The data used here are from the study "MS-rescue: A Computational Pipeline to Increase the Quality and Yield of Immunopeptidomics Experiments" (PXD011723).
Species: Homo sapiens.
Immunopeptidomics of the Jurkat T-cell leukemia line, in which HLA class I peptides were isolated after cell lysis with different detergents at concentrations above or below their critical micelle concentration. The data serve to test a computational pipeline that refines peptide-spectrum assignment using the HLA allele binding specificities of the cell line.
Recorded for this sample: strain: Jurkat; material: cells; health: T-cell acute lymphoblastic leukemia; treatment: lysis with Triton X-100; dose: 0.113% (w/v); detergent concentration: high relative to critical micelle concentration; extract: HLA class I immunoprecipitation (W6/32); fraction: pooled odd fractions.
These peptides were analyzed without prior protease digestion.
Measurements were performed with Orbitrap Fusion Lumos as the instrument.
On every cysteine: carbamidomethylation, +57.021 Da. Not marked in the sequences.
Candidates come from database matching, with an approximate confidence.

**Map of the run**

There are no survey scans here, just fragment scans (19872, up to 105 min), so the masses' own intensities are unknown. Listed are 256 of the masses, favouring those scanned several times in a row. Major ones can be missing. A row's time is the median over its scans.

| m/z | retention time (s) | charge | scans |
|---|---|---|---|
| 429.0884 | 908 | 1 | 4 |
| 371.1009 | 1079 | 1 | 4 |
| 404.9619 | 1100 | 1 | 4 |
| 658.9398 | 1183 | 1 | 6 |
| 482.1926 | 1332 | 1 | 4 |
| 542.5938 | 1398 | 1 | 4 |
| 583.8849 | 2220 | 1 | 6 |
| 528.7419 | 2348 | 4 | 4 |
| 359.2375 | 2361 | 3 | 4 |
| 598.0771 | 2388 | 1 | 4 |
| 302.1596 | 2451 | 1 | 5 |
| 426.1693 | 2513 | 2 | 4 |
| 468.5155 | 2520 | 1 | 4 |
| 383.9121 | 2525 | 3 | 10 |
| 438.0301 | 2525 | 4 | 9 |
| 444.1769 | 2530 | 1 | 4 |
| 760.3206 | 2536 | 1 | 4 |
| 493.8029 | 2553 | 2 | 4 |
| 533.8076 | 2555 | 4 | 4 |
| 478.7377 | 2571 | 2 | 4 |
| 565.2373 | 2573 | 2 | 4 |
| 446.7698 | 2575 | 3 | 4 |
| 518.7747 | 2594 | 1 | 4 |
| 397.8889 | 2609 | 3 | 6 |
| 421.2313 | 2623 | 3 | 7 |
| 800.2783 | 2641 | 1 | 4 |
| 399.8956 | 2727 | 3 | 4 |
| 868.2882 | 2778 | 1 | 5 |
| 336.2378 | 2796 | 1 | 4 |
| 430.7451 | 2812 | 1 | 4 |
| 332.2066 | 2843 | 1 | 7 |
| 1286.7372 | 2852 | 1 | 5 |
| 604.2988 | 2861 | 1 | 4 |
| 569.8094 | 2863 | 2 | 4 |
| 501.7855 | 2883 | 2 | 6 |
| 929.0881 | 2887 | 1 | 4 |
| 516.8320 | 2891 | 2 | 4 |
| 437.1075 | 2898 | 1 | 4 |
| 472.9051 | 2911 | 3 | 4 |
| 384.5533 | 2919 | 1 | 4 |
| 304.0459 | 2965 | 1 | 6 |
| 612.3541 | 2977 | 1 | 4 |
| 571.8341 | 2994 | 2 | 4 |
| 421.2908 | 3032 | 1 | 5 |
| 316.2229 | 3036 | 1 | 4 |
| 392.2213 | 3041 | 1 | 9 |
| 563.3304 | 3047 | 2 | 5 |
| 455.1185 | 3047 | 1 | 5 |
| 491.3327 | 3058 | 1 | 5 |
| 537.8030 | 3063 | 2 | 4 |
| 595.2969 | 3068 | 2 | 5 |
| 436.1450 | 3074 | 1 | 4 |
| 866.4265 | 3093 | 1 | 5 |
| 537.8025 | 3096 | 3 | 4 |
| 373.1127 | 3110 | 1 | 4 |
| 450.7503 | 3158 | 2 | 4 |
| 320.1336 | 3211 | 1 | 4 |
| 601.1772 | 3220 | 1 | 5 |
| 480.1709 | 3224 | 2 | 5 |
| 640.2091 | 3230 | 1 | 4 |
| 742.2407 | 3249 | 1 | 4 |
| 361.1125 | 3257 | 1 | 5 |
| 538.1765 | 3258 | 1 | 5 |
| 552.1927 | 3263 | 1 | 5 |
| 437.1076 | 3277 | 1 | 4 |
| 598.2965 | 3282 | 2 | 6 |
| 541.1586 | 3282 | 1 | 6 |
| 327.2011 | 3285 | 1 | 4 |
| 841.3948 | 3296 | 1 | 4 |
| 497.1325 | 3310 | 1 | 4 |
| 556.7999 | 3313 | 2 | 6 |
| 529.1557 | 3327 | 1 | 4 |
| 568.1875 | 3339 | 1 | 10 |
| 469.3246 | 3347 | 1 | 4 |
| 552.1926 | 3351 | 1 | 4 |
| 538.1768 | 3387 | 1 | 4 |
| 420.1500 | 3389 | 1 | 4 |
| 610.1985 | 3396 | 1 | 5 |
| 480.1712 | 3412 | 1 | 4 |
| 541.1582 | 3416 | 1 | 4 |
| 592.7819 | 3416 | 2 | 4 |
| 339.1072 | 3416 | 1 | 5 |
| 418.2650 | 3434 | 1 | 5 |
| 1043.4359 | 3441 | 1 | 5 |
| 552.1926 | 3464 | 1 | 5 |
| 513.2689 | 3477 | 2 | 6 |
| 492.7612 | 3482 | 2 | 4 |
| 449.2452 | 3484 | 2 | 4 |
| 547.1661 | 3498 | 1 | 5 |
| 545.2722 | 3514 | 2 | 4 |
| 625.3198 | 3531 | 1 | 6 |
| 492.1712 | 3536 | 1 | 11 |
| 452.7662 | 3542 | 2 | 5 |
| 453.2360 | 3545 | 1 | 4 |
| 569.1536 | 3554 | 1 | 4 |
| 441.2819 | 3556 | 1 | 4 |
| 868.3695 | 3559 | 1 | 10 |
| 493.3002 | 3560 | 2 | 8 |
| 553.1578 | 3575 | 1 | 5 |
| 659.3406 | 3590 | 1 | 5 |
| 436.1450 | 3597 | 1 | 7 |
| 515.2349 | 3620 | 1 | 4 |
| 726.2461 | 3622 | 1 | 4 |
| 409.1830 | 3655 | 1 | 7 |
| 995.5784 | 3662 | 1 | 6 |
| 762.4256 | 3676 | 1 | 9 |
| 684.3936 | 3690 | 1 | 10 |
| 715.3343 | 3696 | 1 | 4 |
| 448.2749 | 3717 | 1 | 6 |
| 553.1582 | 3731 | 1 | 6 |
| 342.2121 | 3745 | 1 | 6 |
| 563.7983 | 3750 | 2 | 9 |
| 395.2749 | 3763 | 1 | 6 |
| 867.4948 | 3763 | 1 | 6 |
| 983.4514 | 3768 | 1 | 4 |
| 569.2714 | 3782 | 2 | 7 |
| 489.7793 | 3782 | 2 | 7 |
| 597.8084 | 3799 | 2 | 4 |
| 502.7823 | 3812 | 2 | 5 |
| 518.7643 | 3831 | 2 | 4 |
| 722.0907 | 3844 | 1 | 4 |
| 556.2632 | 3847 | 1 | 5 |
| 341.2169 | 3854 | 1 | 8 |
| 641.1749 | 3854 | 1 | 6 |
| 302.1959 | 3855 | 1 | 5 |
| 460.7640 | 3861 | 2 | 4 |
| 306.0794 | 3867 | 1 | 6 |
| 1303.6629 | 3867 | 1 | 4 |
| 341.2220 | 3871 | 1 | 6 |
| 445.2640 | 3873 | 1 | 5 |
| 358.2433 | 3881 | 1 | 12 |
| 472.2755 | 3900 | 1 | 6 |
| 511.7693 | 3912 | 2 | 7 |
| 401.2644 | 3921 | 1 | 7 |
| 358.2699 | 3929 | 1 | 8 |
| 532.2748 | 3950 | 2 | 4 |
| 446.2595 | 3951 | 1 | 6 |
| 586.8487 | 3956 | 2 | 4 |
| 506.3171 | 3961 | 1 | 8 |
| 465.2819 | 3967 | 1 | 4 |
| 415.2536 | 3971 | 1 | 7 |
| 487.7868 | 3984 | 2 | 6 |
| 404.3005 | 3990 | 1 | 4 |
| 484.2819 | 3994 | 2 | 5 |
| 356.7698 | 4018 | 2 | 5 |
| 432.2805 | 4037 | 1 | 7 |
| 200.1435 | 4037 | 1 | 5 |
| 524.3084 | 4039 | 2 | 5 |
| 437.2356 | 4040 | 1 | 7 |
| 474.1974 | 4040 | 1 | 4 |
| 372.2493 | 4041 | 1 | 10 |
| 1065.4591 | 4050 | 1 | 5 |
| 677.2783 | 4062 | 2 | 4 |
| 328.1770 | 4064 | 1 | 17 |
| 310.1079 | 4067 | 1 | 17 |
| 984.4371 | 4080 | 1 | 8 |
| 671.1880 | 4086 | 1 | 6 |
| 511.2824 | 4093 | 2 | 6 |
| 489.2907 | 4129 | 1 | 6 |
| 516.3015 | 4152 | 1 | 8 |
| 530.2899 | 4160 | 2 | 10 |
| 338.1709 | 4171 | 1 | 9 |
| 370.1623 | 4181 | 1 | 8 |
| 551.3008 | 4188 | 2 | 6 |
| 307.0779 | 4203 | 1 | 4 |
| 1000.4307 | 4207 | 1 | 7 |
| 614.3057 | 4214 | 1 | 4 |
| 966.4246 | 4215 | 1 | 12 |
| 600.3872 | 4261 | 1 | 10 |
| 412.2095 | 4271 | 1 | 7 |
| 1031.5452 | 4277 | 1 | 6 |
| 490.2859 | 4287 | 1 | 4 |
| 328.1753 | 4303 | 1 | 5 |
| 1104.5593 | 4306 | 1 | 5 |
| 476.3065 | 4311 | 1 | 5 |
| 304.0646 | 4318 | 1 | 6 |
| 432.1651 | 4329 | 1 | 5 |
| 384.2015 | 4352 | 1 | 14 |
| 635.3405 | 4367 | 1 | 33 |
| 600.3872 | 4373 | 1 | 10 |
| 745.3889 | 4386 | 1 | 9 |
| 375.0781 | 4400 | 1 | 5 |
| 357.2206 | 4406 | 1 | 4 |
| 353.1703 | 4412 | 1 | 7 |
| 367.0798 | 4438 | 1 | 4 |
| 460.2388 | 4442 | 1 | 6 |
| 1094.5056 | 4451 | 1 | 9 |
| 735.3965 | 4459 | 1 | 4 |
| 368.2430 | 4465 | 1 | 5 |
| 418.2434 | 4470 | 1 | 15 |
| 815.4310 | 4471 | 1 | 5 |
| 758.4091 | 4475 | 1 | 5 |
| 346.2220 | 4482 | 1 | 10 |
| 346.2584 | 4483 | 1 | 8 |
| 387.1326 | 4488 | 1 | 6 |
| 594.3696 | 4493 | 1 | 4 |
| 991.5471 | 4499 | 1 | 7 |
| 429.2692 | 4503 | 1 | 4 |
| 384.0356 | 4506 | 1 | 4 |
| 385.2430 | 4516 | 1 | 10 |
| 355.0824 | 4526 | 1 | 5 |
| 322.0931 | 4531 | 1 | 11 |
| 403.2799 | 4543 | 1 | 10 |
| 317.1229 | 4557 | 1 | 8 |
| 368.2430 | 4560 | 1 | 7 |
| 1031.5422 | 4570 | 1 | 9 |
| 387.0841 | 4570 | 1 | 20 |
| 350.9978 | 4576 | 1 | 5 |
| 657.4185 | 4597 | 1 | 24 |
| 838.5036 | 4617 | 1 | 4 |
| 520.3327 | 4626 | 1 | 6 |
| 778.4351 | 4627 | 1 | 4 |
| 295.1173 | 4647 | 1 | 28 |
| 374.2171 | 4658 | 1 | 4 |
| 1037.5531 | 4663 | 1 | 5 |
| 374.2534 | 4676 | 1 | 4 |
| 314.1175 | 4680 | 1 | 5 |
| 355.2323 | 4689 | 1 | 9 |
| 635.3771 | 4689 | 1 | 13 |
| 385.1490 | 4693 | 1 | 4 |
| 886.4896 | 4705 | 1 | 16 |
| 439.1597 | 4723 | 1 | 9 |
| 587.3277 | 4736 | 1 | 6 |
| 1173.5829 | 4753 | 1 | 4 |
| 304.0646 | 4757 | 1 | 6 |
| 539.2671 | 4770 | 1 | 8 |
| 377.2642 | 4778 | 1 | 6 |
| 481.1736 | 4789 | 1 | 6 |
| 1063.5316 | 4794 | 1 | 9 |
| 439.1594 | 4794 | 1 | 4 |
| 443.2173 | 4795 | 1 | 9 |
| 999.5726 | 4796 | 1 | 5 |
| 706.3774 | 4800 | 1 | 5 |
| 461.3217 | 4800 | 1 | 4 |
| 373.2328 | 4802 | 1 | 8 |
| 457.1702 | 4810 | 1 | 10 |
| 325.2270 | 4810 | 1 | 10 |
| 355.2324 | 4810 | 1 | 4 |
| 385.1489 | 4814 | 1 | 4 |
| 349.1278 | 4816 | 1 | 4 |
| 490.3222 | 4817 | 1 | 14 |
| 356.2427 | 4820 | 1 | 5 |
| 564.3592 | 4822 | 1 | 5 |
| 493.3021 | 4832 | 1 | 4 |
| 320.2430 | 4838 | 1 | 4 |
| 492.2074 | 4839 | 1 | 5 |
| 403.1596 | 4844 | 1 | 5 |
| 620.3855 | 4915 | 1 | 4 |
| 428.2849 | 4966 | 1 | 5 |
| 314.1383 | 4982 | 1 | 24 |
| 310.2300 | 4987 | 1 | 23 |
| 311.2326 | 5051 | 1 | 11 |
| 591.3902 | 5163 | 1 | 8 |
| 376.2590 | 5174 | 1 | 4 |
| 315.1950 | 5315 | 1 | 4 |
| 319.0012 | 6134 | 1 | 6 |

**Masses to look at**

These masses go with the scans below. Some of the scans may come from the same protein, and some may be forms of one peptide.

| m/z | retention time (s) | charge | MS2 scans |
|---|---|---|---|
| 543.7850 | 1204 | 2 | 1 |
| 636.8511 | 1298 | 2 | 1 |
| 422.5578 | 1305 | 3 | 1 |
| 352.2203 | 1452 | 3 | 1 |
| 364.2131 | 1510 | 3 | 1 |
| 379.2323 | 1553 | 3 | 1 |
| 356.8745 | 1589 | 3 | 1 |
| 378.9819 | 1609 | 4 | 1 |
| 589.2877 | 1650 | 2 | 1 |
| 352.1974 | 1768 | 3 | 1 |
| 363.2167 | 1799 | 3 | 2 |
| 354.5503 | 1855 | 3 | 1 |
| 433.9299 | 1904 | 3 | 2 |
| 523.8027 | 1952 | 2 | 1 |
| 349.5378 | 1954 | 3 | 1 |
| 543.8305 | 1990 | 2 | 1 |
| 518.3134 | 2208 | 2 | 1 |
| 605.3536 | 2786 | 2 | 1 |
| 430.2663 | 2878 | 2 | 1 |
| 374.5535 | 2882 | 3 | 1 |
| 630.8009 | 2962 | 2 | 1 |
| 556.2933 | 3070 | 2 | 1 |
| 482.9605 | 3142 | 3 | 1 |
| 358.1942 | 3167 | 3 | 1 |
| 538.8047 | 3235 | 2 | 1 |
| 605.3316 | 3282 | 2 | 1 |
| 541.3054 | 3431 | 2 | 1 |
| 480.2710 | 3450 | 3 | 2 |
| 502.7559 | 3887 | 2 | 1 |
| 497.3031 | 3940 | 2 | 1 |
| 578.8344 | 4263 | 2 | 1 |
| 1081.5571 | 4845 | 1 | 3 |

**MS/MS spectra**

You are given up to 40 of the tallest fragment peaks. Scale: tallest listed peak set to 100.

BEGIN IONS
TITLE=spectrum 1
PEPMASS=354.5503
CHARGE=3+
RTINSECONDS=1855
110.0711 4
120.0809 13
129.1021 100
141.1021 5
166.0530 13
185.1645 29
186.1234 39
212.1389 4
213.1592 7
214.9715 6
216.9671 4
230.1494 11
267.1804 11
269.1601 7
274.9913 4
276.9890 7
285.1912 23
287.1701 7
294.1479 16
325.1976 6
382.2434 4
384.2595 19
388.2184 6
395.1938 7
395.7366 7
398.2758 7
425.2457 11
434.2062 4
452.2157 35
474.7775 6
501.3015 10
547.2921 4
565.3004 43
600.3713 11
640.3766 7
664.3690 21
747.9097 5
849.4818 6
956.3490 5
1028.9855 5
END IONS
Putative peptide: IVGKVIGTKM(ox), 99%
Source protein: Small ribosomal subunit protein uS17m (MRPS17, Q9Y2R5)
Peak identities: y1 = 166.0530; a2 = 185.1645; b2 = 213.1592; y2-CH4SO = 230.1494; int GTK-H2O = 269.1601; int VGK = 285.1912; int GTK = 287.1701; y2 = 294.1479; int VGKV = 384.2595; y7-NH3^2+ = 388.2184; y3 = 395.1938; b4 = 398.2758; y8^2+ = 425.2457; y4-H2O = 434.2062; y4 = 452.2157; y9^2+ = 474.7775; y5-CH4SO = 501.3015; y5-H2O = 547.2921; y5 = 565.3004; y6-CH4SO = 600.3713; y6 = 664.3690; y8 = 849.4818

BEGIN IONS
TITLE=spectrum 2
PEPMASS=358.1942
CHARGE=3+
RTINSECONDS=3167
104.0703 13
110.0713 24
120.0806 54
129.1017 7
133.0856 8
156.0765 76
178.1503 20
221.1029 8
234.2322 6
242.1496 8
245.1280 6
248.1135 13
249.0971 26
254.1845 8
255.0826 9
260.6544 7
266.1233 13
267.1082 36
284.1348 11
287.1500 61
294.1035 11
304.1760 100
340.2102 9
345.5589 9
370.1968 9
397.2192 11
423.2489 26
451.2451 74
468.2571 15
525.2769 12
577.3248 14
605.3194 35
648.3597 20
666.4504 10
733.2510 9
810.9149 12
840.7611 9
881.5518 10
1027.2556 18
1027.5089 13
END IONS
Putative peptide: FRFPGALQH, 99%
Source protein: Zinc finger and BTB domain-containing protein 40 (ZBTB40, Q9NUA8)
Peak identities: imm H = 110.0713; imm F = 120.0806; y1 = 156.0765; int LQ = 242.1496; int FP = 245.1280; y2-H2O = 266.1233; y2-NH3 = 267.1082; y2 = 284.1348; b2-NH3 = 287.1500; b2 = 304.1760; y3 = 397.2192; a3 = 423.2489; b3 = 451.2451; y4 = 468.2571; y5 = 525.2769; a5 = 577.3248; b5 = 605.3194

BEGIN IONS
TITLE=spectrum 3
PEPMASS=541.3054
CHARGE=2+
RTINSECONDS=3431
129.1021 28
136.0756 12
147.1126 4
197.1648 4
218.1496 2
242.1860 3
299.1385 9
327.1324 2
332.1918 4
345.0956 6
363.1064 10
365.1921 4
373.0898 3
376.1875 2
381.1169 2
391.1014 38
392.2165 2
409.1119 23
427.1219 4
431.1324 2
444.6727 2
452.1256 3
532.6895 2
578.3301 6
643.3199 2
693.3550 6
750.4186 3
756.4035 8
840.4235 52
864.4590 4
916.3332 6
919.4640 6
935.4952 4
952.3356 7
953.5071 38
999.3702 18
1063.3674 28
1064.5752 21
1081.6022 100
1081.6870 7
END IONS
Putative peptide: KLFDFVNAK, 99%
Source protein: FACT complex subunit SSRP1 (SSRP1, Q08945)
Peak identities: y1-H2O = 129.1021; y1 = 147.1126; y2 = 218.1496; b2 = 242.1860; y3 = 332.1918; int LFD = 376.1875; y5 = 578.3301; y6 = 693.3550; b6 = 750.4186; y7 = 840.4235; b7 = 864.4590; b8 = 935.4952; y8 = 953.5071; precursor = 1081.6022

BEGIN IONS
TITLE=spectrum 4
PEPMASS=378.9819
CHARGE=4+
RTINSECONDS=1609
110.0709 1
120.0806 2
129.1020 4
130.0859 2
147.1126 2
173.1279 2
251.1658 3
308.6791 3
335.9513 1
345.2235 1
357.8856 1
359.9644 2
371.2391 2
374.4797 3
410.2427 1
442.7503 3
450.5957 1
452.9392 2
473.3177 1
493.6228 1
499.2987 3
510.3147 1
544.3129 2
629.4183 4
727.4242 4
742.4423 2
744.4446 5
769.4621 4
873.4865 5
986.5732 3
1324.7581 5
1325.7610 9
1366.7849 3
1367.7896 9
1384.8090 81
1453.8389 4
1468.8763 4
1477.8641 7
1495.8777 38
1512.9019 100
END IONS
Putative peptide: RLRTLEDRGIRK, 90%
Source protein: Nucleolar protein 58 (NOP58, Q9Y2X3)
Peak identities: y1-H2O = 129.1020; y1-NH3 = 130.0859; y1 = 147.1126; precursor-H2O^4+ = 374.4797; b7^2+ = 442.7503; y11^3+ = 452.9392; y4 = 473.3177; b4-NH3 = 510.3147; y9^2+ = 544.3129; y5 = 629.4183; y6-NH3 = 727.4242; y6 = 744.4446; b6 = 769.4621; y7 = 873.4865; y8 = 986.5732; precursor = 1512.9019

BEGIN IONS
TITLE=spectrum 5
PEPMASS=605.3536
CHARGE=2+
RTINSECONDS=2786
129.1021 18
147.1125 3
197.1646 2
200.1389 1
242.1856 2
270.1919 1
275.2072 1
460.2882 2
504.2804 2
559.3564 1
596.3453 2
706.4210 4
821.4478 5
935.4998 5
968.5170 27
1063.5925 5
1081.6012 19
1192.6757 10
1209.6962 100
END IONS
Compared with scan 3, this peptide measures about 128.10 Da heavier. The peaks in common include that scan's b2, b8 and y1. Moved by the same mass: scan 3's y3 to 460.2882 (y4 here), y5 to 706.4210 (y6 here), y6 to 821.4478 (y7 here), y7 to 968.5170 (y8 here), y8 to 1081.6012 (y9 here).
Putative peptide: KLFDFVNAKK, 99%
Source protein: FACT complex subunit SSRP1 (SSRP1, Q08945)
Peak identities: y1-H2O = 129.1021; y1 = 147.1125; b2 = 242.1856; y2 = 275.2072; y4 = 460.2882; b4 = 504.2804; y5 = 559.3564; precursor-H2O^2+ = 596.3453; y6 = 706.4210; y7 = 821.4478; b8 = 935.4998; y8 = 968.5170; b9 = 1063.5925; y9 = 1081.6012; precursor = 1209.6962

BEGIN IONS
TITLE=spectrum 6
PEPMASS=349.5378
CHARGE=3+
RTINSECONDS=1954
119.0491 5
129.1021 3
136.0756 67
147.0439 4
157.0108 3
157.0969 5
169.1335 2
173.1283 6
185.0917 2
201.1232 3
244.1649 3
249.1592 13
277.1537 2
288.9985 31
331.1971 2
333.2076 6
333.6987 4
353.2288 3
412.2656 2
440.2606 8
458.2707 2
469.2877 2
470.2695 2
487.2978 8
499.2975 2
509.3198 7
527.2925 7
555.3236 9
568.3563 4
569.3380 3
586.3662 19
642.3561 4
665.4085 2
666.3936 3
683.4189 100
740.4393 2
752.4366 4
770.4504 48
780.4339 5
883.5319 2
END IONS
Putative peptide: YLSPVRSPK, 99%
Source protein: Retinoblastoma-associated protein (RB1, P06400)
Peak identities: y1-H2O = 129.1021; imm Y = 136.0756; y3-H2O^2+ = 157.0969; int LS-CO = 173.1283; int SP = 185.0917; int LS = 201.1232; y2 = 244.1649; a2 = 249.1592; b2 = 277.1537; y3 = 331.1971; y6-H2O^2+ = 333.2076; y6-NH3^2+ = 333.6987; int PVR = 353.2288; int SPVR = 440.2606; y4-H2O = 469.2877; y4-NH3 = 470.2695; y4 = 487.2978; y5-H2O = 568.3563; y5-NH3 = 569.3380; y5 = 586.3662; y6-H2O = 665.4085; y6-NH3 = 666.3936; y6 = 683.4189; y7-H2O = 752.4366; y7 = 770.4504; y8 = 883.5319

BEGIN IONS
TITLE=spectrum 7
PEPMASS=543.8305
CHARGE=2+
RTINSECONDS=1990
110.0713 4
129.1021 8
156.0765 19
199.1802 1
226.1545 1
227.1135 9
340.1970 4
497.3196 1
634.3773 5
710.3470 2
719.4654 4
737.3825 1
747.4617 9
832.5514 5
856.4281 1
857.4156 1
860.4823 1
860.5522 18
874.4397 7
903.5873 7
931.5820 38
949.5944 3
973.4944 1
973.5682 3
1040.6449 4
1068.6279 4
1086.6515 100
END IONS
Putative peptide: LLNRHILAH, 99%
Source protein: Zinc finger protein 669 (ZNF669, Q96BR6)
Peak identities: imm H = 110.0713; y1 = 156.0765; a2 = 199.1802; y2 = 227.1135; y3 = 340.1970; b4 = 497.3196; b5 = 634.3773; a6 = 719.4654; b6 = 747.4617; a7 = 832.5514; y7 = 860.4823; b7 = 860.5522; a8 = 903.5873; b8 = 931.5820; y8 = 973.5682; precursor = 1086.6515

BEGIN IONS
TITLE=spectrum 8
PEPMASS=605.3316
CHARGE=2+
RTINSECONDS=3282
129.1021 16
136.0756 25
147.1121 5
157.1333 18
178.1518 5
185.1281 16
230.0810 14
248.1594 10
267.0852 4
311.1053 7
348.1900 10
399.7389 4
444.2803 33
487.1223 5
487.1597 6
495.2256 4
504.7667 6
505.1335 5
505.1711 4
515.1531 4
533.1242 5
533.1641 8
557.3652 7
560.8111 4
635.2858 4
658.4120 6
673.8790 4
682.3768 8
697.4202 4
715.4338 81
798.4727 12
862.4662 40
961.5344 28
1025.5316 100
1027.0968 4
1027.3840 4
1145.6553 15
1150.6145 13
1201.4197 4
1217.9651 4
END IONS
Putative peptide: ALYM(ox)GTLPVTK, 99%
Source protein: Amyloid-beta A4 precursor protein-binding family B member 3 (APBB3, O95704)
Peak identities: y1-H2O = 129.1021; imm Y = 136.0756; y1 = 147.1121; a2 = 157.1333; b2 = 185.1281; y2 = 248.1594; int YM(ox) = 311.1053; b3 = 348.1900; y4 = 444.2803; b4 = 495.2256; y5 = 557.3652; y10-H2O^2+ = 560.8111; b6-H2O = 635.2858; y6 = 658.4120; y7-H2O = 697.4202; y7 = 715.4338; y8-CH4SO = 798.4727; y8 = 862.4662; y9-CH4SO = 961.5344; y9 = 1025.5316

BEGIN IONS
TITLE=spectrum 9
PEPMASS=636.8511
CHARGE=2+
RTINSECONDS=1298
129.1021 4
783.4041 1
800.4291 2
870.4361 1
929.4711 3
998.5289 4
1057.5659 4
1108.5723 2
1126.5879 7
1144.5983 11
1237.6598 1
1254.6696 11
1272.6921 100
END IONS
Putative peptide: KSKEYFSKQK, 99%
Source protein: Peroxiredoxin-1 (PRDX1, Q06830)
Peak identities: y1-H2O = 129.1021; b6 = 783.4041; y6 = 800.4291; b7 = 870.4361; y7 = 929.4711; b8 = 998.5289; y8 = 1057.5659; b9-H2O = 1108.5723; b9 = 1126.5879; y9 = 1144.5983; precursor = 1272.6921

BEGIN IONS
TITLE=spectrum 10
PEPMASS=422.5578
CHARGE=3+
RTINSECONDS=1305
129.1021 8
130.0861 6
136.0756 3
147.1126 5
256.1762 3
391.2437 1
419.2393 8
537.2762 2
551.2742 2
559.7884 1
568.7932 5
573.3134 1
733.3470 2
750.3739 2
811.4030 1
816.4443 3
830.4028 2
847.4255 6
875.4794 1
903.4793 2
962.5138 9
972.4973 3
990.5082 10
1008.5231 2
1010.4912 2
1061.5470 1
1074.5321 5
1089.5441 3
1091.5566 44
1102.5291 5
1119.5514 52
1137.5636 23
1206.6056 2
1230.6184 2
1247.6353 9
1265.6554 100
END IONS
Putative peptide: RVYPGSRSSEK, 99%
Source protein: Mitogen-activated protein kinase-binding protein 1 (MAPKBP1, O60336)
Peak identities: y1-H2O = 129.1021; y1-NH3 = 130.0861; imm Y = 136.0756; y1 = 147.1126; b2 = 256.1762; a3 = 391.2437; b3 = 419.2393; b10-H2O^2+ = 551.2742; b5 = 573.3134; y7-NH3 = 733.3470; y7 = 750.3739; b7 = 816.4443; y8-NH3 = 830.4028; y8 = 847.4255; a8 = 875.4794; b8 = 903.4793; a9 = 962.5138; b9-H2O = 972.4973; b9 = 990.5082; y9 = 1010.4912; a10 = 1091.5566; b10-NH3 = 1102.5291; b10 = 1119.5514; precursor = 1265.6554

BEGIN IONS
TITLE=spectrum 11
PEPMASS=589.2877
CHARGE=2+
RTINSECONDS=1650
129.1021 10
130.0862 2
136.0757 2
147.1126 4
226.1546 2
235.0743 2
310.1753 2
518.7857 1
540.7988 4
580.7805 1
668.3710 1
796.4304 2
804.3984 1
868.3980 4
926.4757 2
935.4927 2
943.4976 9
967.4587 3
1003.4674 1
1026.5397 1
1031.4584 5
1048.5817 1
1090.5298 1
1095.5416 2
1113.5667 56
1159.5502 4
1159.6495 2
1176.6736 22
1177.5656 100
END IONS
Putative peptide: SM(ox)FQRTTYK, 90%
Source protein: Eukaryotic translation initiation factor 3 subunit L (EIF3L, Q9Y262)
Peak identities: y1-H2O = 129.1021; y1-NH3 = 130.0862; imm Y = 136.0757; y1 = 147.1126; b2 = 235.0743; y2 = 310.1753; y5 = 668.3710; y6 = 796.4304; b7-CH4SO = 804.3984; b7 = 868.3980; y7-NH3 = 926.4757; y7 = 943.4976; b8-CH4SO = 967.4587; a8 = 1003.4674; y8-CH4SO = 1026.5397; b8 = 1031.4584; y8 = 1090.5298; precursor = 1177.5656

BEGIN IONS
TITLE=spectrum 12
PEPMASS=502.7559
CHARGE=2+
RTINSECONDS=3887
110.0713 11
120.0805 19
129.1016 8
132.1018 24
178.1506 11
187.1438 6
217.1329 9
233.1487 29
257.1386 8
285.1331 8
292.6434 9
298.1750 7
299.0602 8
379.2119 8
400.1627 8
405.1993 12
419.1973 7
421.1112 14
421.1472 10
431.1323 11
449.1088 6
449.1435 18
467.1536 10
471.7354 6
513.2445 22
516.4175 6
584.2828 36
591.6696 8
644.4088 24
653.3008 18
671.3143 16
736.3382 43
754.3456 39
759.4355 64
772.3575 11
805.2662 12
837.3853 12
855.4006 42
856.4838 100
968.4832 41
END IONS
Putative peptide: HFDLASTTI, 99%
Source protein: Integrator complex subunit 13 (INTS13, Q9NVM9)
Peak identities: imm H = 110.0713; imm F = 120.0805; y1 = 132.1018; y2 = 233.1487; a2 = 257.1386; b2 = 285.1331; b5^2+ = 292.6434; b3 = 400.1627; b4 = 513.2445; b5 = 584.2828; b6-H2O = 653.3008; b6 = 671.3143; b7-H2O = 754.3456; b7 = 772.3575; b8-H2O = 855.4006

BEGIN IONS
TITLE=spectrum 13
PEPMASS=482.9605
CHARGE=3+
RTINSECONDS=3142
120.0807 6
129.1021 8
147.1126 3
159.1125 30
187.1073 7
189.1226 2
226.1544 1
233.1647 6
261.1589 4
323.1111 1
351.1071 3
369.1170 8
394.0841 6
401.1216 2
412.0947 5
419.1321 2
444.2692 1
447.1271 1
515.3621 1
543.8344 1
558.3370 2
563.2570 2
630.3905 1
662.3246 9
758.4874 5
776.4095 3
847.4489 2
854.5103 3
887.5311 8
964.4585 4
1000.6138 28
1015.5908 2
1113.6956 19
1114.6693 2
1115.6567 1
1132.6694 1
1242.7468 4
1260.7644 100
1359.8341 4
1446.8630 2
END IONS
Putative peptide: SVFLLEKDRLVK, 99%
Source protein: THO complex subunit 3 (THOC3, Q96J01)
Peak identities: imm F = 120.0807; y1-H2O = 129.1021; y1 = 147.1126; a2 = 159.1125; b2 = 187.1073; int FL-CO = 233.1647; int FL = 261.1589; y7^2+ = 444.2692; y4 = 515.3621; y5 = 630.3905; y6 = 758.4874; y7 = 887.5311; y8 = 1000.6138; y9 = 1113.6956; y10-H2O = 1242.7468; y10 = 1260.7644; y11 = 1359.8341; precursor = 1446.8630

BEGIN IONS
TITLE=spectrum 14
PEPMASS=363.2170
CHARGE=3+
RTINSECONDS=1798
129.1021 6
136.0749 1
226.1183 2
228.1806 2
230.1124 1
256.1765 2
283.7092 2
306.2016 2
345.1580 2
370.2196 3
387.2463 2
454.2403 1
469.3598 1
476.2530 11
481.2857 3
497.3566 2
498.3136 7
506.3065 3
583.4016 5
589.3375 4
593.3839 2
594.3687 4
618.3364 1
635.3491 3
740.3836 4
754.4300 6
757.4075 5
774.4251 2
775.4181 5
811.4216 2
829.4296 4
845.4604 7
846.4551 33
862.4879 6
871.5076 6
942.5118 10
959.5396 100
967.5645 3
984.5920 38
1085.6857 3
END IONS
Putative peptide: KPAREFRAL, 99%
Source protein: Conserved oligomeric Golgi complex subunit 1 (COG1, Q8WTW3)
Peak identities: int PARE = 454.2403; y4 = 506.3065; y5-NH3 = 618.3364; y5 = 635.3491; int PAREFR = 757.4075; y6-NH3 = 774.4251; y7-NH3 = 845.4604; y7 = 862.4879; y8-NH3 = 942.5118; y8 = 959.5396

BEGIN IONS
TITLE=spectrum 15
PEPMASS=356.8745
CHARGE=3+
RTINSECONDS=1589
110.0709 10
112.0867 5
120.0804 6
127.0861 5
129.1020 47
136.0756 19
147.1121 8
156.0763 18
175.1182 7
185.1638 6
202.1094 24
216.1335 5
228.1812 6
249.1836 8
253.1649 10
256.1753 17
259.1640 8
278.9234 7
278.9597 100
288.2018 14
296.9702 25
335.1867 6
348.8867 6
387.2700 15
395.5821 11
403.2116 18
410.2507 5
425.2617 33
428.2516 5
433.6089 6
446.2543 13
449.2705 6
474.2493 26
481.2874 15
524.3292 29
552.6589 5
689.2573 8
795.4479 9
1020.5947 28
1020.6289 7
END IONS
Putative peptide: RVM(ox)AAVLRH, 99%
Source protein: Chaperone Ric-8B (RIC8B, Q9NVN3)
Peak identities: imm H = 110.0709; imm R-NH3 = 112.0867; b2-NH3^2+ = 120.0804; y1 = 156.0763; b3^2+ = 202.1094; a2 = 228.1812; b2 = 256.1753; b3 = 403.2116; b4-CH4SO = 410.2507; y3 = 425.2617; a4 = 446.2543; b4 = 474.2493; b5-CH4SO = 481.2874; y4 = 524.3292

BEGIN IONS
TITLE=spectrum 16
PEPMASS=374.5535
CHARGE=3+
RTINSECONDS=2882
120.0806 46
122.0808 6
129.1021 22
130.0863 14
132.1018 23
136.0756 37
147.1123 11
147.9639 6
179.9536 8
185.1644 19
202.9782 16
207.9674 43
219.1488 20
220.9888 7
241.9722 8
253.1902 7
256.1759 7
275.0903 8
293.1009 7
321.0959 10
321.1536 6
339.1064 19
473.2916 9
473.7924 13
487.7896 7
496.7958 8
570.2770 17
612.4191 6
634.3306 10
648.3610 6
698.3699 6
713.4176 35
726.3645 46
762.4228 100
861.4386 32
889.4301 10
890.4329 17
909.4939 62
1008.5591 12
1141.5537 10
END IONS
Putative peptide: IVFPRQFSK, 98%
Source protein: Cadherin-2 (CDH2, P19022)
Peak identities: imm F = 120.0806; y1-H2O = 129.1021; y1-NH3 = 130.0863; y1 = 147.1123; a2 = 185.1644; y6 = 762.4228; y7 = 909.4939; y8 = 1008.5591

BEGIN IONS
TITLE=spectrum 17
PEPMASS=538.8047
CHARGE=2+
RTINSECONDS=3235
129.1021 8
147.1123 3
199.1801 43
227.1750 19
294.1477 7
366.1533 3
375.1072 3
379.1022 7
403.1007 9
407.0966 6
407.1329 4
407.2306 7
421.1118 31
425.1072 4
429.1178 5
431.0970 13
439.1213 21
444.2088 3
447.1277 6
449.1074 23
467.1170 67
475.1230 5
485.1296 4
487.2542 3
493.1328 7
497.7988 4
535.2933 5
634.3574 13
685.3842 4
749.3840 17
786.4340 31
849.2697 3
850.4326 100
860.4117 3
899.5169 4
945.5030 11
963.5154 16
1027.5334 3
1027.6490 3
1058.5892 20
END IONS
Putative peptide: LLTDVQLM(ox)K, 99%
Source protein: Heat shock factor protein 1 (HSF1, Q00613)
Peak identities: y1-H2O = 129.1021; y1 = 147.1123; a2 = 199.1801; b2 = 227.1750; y2 = 294.1477; y3 = 407.2306; int TDVQ = 444.2088; y4 = 535.2933; y5 = 634.3574; y6-CH4SO = 685.3842; y6 = 749.3840; y7-CH4SO = 786.4340; y7 = 850.4326; y8-CH4SO = 899.5169; y8-H2O = 945.5030; y8 = 963.5154

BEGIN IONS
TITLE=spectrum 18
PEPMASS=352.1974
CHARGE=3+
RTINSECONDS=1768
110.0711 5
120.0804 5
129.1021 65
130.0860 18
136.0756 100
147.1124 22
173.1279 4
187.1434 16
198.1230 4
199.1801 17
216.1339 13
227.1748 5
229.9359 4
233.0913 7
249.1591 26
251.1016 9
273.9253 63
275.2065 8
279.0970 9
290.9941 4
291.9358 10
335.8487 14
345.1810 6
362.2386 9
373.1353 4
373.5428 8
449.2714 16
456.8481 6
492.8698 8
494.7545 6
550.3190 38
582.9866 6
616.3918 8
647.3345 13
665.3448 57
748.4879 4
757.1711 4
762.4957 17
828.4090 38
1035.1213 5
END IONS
Putative peptide: ILYDTSSKK, 99%
Source protein: Protein NEDD1 (NEDD1, Q8NHV4)
Peak identities: y1-H2O = 129.1021; y1-NH3 = 130.0860; imm Y = 136.0756; y1 = 147.1124; a2 = 199.1801; y4-H2O^2+ = 216.1339; b2 = 227.1748; int YD-CO = 251.1016; y2 = 275.2065; int YD = 279.0970; y3 = 362.2386; y4 = 449.2714; y5 = 550.3190; y6-H2O = 647.3345; y6 = 665.3448; y7 = 828.4090

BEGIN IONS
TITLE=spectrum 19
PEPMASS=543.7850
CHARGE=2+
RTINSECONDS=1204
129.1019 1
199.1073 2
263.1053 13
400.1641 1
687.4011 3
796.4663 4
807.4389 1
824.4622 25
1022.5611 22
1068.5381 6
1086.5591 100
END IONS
Putative peptide: KPRHPAHPM(ox), 90%
Source protein: Plectin (PLEC, Q15149)
Peak identities: y2-CH4SO = 199.1073; y2 = 263.1053; y3 = 400.1641; b6 = 687.4011; a7 = 796.4663; b7-NH3 = 807.4389; b7 = 824.4622; precursor = 1086.5591

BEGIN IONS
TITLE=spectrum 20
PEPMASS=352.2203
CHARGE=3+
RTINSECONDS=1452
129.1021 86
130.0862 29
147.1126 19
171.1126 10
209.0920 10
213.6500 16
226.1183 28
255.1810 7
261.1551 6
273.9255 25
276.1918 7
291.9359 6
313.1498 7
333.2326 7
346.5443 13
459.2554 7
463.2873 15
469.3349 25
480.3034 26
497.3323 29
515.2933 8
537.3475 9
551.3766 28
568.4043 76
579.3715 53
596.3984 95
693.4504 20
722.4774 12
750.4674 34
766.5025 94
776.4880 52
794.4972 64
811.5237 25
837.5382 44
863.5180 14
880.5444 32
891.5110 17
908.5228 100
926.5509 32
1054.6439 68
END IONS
Putative peptide: RLRAVPTNK, 99%
Source protein: ADP-ribosylation factor GTPase-activating protein 2 (ARFGAP2, Q8N6H7)
Peak identities: y1-H2O = 129.1021; y1-NH3 = 130.0862; y1 = 147.1126; b3^2+ = 213.6500; y2 = 261.1551; int PTN = 313.1498; precursor-NH3^3+ = 346.5443; y4 = 459.2554; a4 = 469.3349; b4-NH3 = 480.3034; b4 = 497.3323; a5 = 568.4043; b5-NH3 = 579.3715; b5 = 596.3984; b6 = 693.4504; a7 = 766.5025; b7-H2O = 776.4880; b7 = 794.4972; b8-NH3 = 891.5110; precursor = 1054.6439

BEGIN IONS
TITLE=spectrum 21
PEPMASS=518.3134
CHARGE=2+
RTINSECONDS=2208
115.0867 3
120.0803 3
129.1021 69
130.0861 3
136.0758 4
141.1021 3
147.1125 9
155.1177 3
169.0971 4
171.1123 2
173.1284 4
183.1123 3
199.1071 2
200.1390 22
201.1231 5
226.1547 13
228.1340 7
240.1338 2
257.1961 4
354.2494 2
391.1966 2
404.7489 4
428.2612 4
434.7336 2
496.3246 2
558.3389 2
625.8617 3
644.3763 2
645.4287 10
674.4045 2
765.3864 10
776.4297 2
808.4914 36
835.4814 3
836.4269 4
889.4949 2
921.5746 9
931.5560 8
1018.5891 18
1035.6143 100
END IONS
Putative peptide: NLYKASVLK, 90% / VQYEKKIK, 5%
More than one peptide fits the precursor and some of the fragments.
Source protein: ATP-dependent DNA helicase Q5 (RECQL5, O94762)
Peak identities for the leading candidate: y1-H2O = 129.1021; y1-NH3 = 130.0861; imm Y = 136.0758; y1 = 147.1125; a2 = 200.1390; b2 = 228.1340; b3 = 391.1966; y7^2+ = 404.7489; y6 = 645.4287; b7 = 776.4297; y7 = 808.4914; y8 = 921.5746; precursor = 1035.6143

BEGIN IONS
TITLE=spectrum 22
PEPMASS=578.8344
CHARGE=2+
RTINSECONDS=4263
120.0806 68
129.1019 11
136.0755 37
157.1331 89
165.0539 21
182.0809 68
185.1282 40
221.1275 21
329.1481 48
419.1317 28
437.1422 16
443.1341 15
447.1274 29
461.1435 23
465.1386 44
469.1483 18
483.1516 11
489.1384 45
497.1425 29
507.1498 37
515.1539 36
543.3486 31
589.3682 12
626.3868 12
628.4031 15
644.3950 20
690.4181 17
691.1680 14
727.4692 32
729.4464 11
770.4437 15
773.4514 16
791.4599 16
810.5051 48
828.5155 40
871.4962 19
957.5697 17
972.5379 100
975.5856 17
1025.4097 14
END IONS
Putative peptide: ALTTKLVTFY, 99%
Source protein: Ketimine reductase mu-crystallin (CRYM, Q14894)
Peak identities: imm F = 120.0806; imm Y = 136.0755; a2 = 157.1331; y1 = 182.0809; b2 = 185.1282; y2 = 329.1481; b6 = 628.4031; b7 = 727.4692; y6 = 770.4437; b8-H2O = 810.5051; b8 = 828.5155; y7 = 871.4962; b9-H2O = 957.5697; y8 = 972.5379; b9 = 975.5856

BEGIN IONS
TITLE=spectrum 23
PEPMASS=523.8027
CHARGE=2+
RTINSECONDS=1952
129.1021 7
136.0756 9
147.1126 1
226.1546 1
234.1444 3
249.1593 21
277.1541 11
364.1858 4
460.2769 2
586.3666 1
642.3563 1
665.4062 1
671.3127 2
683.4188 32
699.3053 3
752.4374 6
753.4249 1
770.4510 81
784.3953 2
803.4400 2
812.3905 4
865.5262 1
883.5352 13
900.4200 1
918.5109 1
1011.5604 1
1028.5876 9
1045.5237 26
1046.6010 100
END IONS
Same neutral mass as scan 6, in a different charge state and at about the same time. The peaks in common include scan 6's b2, y5, y6, y7 and y8.
Putative peptide: YLSPVRSPK, 99%
Source protein: Retinoblastoma-associated protein (RB1, P06400)
Peak identities: y1-H2O = 129.1021; imm Y = 136.0756; y1 = 147.1126; y2-H2O = 226.1546; a2 = 249.1593; b2 = 277.1541; b3 = 364.1858; y5 = 586.3666; y6-H2O = 665.4062; y6 = 683.4188; y7-H2O = 752.4374; y7-NH3 = 753.4249; y7 = 770.4510; b7 = 803.4400; y8-H2O = 865.5262; y8 = 883.5352; precursor = 1046.6010

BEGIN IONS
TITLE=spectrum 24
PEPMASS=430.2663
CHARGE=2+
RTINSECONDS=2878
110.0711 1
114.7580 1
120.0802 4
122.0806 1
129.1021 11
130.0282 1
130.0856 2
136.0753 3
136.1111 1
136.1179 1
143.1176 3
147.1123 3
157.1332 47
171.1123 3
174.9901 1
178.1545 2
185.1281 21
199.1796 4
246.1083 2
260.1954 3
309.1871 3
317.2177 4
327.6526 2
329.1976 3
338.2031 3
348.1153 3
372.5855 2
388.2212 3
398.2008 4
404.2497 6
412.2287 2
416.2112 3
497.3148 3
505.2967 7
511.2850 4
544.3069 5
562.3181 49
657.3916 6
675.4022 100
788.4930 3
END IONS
Putative peptide: ALLGTSGLK, 99%
Source protein: Death-associated protein kinase 3 (DAPK3, O43293)
Peak identities: y1-H2O = 129.1021; y1-NH3 = 130.0856; int LG-CO = 143.1176; y1 = 147.1123; a2 = 157.1332; int LG = 171.1123; b2 = 185.1281; int GTS = 246.1083; y2 = 260.1954; y3 = 317.2177; y7-H2O^2+ = 329.1976; y7^2+ = 338.2031; y4 = 404.2497; y5 = 505.2967; y6-H2O = 544.3069; y6 = 562.3181; y7-H2O = 657.3916; y7 = 675.4022; y8 = 788.4930

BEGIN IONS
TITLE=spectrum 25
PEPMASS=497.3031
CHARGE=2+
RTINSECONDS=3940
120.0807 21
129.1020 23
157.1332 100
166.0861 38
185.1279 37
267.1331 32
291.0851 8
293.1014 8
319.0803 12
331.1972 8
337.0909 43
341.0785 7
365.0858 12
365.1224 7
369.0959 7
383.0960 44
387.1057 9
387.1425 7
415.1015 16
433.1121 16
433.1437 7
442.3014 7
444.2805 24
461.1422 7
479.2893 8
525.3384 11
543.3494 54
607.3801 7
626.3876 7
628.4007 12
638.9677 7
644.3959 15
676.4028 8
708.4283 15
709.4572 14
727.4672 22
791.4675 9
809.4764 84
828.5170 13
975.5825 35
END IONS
Relative to scan 22, the neutral mass is about 163.06 Da lighter. Shared peaks include that scan's b2, b6, b7 and b8. Shifted by that mass: that scan's y2 to 166.0861 (y1 here), y6 to 607.3801 (y5 here), y7 to 708.4283 (y6 here), y8 to 809.4764 (y7 here).
Putative peptide: ALTTKLVTF, 99%
Source protein: Ketimine reductase mu-crystallin (CRYM, Q14894)
Peak identities: imm F = 120.0807; a2 = 157.1332; y1 = 166.0861; b2 = 185.1279; y2 = 267.1331; int TTK = 331.1972; int TKLV = 442.3014; int LTTK = 444.2805; y4 = 479.2893; y5 = 607.3801; b6 = 628.4007; y6 = 708.4283; b7-H2O = 709.4572; b7 = 727.4672; y7-H2O = 791.4675; y7 = 809.4764; b8 = 828.5170

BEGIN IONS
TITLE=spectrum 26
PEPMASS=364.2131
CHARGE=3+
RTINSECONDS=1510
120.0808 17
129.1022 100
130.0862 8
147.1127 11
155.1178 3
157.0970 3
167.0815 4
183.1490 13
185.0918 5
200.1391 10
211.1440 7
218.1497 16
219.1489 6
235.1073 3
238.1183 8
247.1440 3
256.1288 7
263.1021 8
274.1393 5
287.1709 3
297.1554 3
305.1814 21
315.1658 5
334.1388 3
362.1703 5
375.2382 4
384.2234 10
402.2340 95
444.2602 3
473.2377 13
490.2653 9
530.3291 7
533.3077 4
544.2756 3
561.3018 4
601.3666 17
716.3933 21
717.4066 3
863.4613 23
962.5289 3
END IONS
Putative peptide: KVFDAKPSAK, 99%
Source protein: Heterogeneous nuclear ribonucleoprotein L-like (HNRNPLL, Q8WVV9)
Peak identities: imm F = 120.0808; y1-H2O = 129.1022; y1-NH3 = 130.0862; y1 = 147.1127; int PS-CO = 157.0970; int PS-H2O = 167.0815; int PS = 185.0918; y2-H2O = 200.1391; b2-NH3 = 211.1440; y2 = 218.1497; int VF-CO = 219.1489; int FD-CO = 235.1073; int PSA-H2O = 238.1183; int VF = 247.1440; int PSA = 256.1288; int FD = 263.1021; y3-H2O = 287.1709; y3 = 305.1814; int DAK = 315.1658; int FDA = 334.1388; int VFD = 362.1703; b3 = 375.2382; y4-H2O = 384.2234; y4 = 402.2340; b4-NH3 = 473.2377; b4 = 490.2653; y5 = 530.3291; a5 = 533.3077; b5-NH3 = 544.2756; b5 = 561.3018; y6 = 601.3666; y7 = 716.3933; y8 = 863.4613; y9 = 962.5289

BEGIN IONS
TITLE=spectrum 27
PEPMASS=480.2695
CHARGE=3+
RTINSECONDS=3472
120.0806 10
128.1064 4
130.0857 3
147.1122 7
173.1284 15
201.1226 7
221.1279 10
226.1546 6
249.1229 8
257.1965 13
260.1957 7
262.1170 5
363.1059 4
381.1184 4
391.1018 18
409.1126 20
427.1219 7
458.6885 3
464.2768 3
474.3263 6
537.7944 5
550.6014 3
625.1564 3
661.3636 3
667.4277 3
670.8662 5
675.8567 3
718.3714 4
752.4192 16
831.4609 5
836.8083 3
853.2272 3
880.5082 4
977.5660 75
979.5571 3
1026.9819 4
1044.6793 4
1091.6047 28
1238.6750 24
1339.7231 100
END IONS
Putative peptide: VTFNPKYDTLLK, 99%
Source protein: Methionine aminopeptidase 2 (METAP2, P50579)
Peak identities: imm F = 120.0806; y1-NH3 = 130.0857; y1 = 147.1122; a2 = 173.1284; b2 = 201.1226; int TF-CO = 221.1279; int PK = 226.1546; int TF = 249.1229; y2 = 260.1957; int FN = 262.1170; y4 = 474.3263; y9-NH3^2+ = 537.7944; y11-H2O^2+ = 661.3636; int PKYDTL = 718.3714; y6 = 752.4192; y7 = 880.5082; y8 = 977.5660; y9 = 1091.6047; y10 = 1238.6750; y11 = 1339.7231

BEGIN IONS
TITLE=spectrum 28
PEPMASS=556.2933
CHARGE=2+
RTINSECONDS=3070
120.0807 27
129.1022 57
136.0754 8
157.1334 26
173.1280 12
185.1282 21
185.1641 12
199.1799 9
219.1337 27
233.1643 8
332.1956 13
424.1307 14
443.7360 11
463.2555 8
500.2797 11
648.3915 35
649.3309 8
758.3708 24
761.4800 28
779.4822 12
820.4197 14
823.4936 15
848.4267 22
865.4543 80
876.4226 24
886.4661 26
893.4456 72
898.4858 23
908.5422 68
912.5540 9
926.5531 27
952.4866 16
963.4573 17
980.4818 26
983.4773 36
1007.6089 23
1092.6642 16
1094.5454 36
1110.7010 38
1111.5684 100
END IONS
Putative peptide: KYKDNPFSL, 99%
Source protein: ADP-ribosylation factor GTPase-activating protein 2 (ARFGAP2, Q8N6H7)
Peak identities: imm F = 120.0807; imm Y = 136.0754; y2 = 219.1337; y4 = 463.2555; b5 = 649.3309; y7 = 820.4197; a7 = 865.4543; b7-NH3 = 876.4226; b7 = 893.4456; a8 = 952.4866; b8-NH3 = 963.4573; b8 = 980.4818; y8 = 983.4773

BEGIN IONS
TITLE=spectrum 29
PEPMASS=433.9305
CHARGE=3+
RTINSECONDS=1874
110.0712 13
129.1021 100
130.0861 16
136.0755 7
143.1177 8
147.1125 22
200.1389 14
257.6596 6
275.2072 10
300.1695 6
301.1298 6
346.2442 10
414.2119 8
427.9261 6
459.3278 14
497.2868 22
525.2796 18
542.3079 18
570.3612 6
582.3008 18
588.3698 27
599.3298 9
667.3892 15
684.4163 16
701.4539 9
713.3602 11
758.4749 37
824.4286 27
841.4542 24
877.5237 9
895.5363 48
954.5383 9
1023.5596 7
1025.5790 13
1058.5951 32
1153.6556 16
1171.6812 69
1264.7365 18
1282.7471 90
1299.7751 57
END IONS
Putative peptide: KLYHGLELAKK, 99%
Source protein: Cell division control protein 45 homolog (CDC45, O75419)
Peak identities: imm H = 110.0712; y1-H2O = 129.1021; y1-NH3 = 130.0861; imm Y = 136.0755; y1 = 147.1125; int AK = 200.1389; y2 = 275.2072; b5^2+ = 300.1695; int YH = 301.1298; y3 = 346.2442; int LYH = 414.2119; precursor-H2O^3+ = 427.9261; y4 = 459.3278; b4-NH3 = 525.2796; b4 = 542.3079; y5-H2O = 570.3612; b5-NH3 = 582.3008; y5 = 588.3698; b5 = 599.3298; y6 = 701.4539; y7 = 758.4749; b7-NH3 = 824.4286; b7 = 841.4542; y8-H2O = 877.5237; y8 = 895.5363; b8 = 954.5383; b9 = 1025.5790; y9 = 1058.5951; y10 = 1171.6812; precursor = 1299.7751

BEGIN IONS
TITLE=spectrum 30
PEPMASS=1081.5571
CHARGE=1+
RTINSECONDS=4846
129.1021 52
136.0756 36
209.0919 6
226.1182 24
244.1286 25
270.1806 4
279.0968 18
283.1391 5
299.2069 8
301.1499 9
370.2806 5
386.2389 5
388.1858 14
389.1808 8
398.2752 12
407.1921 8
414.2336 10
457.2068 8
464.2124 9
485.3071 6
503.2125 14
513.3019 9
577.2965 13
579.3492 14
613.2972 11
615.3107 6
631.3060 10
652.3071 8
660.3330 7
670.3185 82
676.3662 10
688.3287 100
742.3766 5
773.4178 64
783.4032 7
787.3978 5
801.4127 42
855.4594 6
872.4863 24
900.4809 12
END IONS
Putative peptide: (pyro)-QLYDKGLVY, 99%
Source protein: Isoleucine--tRNA ligase, cytoplasmic (IARS1, P41252)
Peak identities: imm Y = 136.0756; int DK = 244.1286; int GLV = 270.1806; int YD = 279.0968; int KGL = 299.2069; int DKG = 301.1499; b3 = 388.1858; int KGLV = 398.2752; int YDK = 407.1921; int DKGL = 414.2336; int YDKG = 464.2124; b4 = 503.2125; y5 = 579.3492; b5-H2O = 613.2972; b5 = 631.3060; a6 = 660.3330; b6-H2O = 670.3185; y6-H2O = 676.3662; b6 = 688.3287; a7 = 773.4178; b7-H2O = 783.4032; b7 = 801.4127; a8 = 872.4863; b8 = 900.4809

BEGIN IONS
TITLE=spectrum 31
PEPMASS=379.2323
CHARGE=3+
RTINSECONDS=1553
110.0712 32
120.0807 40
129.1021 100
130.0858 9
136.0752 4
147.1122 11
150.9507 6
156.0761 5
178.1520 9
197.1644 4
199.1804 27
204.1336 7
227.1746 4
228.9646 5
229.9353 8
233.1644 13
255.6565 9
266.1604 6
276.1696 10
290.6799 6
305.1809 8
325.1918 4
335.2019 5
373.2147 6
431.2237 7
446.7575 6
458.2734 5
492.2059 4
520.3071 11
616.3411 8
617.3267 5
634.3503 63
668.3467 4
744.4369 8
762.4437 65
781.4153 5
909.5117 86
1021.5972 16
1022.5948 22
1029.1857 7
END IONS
Putative peptide: IIFKNSKTGK, 99%
Source protein: FACT complex subunit SSRP1 (SSRP1, Q08945)
Peak identities: imm F = 120.0807; y1-H2O = 129.1021; y1-NH3 = 130.0858; y1 = 147.1122; a2 = 199.1804; y2 = 204.1336; b2 = 227.1746; int FK = 276.1696; y3 = 305.1809; y7-NH3^2+ = 373.2147; int NSKT = 431.2237; int KNSK = 458.2734; y5 = 520.3071; y6-H2O = 616.3411; y6-NH3 = 617.3267; y6 = 634.3503; y7-H2O = 744.4369; y7 = 762.4437; y8 = 909.5117; y9 = 1022.5948

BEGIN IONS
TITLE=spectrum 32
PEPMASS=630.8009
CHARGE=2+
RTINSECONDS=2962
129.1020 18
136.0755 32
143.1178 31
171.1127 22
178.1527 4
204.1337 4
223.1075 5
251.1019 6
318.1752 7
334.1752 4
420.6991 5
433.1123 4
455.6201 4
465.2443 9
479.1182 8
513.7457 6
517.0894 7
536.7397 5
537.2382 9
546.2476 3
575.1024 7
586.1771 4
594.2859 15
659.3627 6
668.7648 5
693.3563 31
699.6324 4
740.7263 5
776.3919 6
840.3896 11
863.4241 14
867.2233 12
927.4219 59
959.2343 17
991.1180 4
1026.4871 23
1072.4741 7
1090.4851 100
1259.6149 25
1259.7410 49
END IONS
Putative peptide: AVYSM(ox)VEFNGK, 99%
Source protein: DNA damage-binding protein 1 (DDB1, Q16531)
Peak identities: y1-H2O = 129.1020; imm Y = 136.0755; a2 = 143.1178; b2 = 171.1127; y2 = 204.1337; int YS-CO = 223.1075; int YS = 251.1019; y3 = 318.1752; b3 = 334.1752; y7^2+ = 420.6991; y4 = 465.2443; y9-H2O^2+ = 536.7397; y9-NH3^2+ = 537.2382; y5 = 594.2859; y6 = 693.3563; y7-CH4SO = 776.3919; y7 = 840.3896; y8-CH4SO = 863.4241; y8 = 927.4219; y9-CH4SO = 1026.4871; y9-H2O = 1072.4741; y9 = 1090.4851

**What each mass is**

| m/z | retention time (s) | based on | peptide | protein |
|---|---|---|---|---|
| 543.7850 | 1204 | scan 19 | KPRHPAHPM(ox) | PLEC |
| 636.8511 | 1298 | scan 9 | KSKEYFSKQK | PRDX1 |
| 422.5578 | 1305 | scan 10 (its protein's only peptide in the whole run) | RVYPGSRSSEK | MAPKBP1 (rests on one peptide) |
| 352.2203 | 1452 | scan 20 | RLRAVPTNK | ARFGAP2 |
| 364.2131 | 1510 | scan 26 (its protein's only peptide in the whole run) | KVFDAKPSAK | HNRNPLL (rests on one peptide) |
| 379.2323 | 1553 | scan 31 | IIFKNSKTGK | SSRP1 |
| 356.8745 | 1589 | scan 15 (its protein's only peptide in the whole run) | RVM(ox)AAVLRH | RIC8B (rests on one peptide) |
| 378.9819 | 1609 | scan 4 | RLRTLEDRGIRK | NOP58 |
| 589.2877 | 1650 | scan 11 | SM(ox)FQRTTYK | EIF3L |
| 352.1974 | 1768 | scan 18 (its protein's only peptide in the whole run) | ILYDTSSKK | NEDD1 (rests on one peptide) |
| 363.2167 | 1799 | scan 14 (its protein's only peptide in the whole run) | KPAREFRAL | COG1 (rests on one peptide) |
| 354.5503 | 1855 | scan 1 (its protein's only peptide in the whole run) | IVGKVIGTKM(ox) | MRPS17 (rests on one peptide) |
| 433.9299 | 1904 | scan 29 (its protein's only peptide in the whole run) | KLYHGLELAKK | CDC45 (rests on one peptide) |
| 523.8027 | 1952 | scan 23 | YLSPVRSPK | RB1 |
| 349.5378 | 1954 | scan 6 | YLSPVRSPK | RB1 |
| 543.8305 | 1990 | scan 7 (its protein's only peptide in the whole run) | LLNRHILAH | ZNF669 (rests on one peptide) |
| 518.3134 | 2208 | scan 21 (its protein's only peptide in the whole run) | NLYKASVLK | RECQL5 (rests on one peptide) |
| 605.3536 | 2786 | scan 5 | KLFDFVNAKK | SSRP1 |
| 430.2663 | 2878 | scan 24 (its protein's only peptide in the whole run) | ALLGTSGLK | DAPK3 (rests on one peptide) |
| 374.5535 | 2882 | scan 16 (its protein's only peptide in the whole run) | IVFPRQFSK | CDH2 (rests on one peptide) |
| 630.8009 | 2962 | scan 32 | AVYSM(ox)VEFNGK | DDB1 |
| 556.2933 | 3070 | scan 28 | KYKDNPFSL | ARFGAP2 |
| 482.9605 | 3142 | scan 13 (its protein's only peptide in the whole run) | SVFLLEKDRLVK | THOC3 (rests on one peptide) |
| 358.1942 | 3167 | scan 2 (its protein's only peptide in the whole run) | FRFPGALQH | ZBTB40 (rests on one peptide) |
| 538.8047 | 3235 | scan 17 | LLTDVQLM(ox)K | HSF1 |
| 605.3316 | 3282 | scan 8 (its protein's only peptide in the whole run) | ALYM(ox)GTLPVTK | APBB3 (rests on one peptide) |
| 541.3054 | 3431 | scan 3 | KLFDFVNAK | SSRP1 |
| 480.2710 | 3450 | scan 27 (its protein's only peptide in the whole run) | VTFNPKYDTLLK | METAP2 (rests on one peptide) |
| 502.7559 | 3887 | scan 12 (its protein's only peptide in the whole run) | HFDLASTTI | INTS13 (rests on one peptide) |
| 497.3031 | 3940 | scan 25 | ALTTKLVTF | CRYM |
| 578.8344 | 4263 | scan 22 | ALTTKLVTFY | CRYM |
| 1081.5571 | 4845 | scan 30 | (pyro)-QLYDKGLVY | IARS1 |

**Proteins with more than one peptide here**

- Scans 3, 5 and 31: 3 peptides of FACT complex subunit SSRP1 (SSRP1, Q08945). These scans cover residues 30-39 and 413-422 of its 709 residues.
- Scans 20 and 28: 2 peptides of ADP-ribosylation factor GTPase-activating protein 2 (ARFGAP2, Q8N6H7). These scans cover residues 16-24 and 357-365 of its 521 residues.
- Scans 22 and 25: 2 peptides of Ketimine reductase mu-crystallin (CRYM, Q14894). These scans cover residues 71-80 of its 314 residues.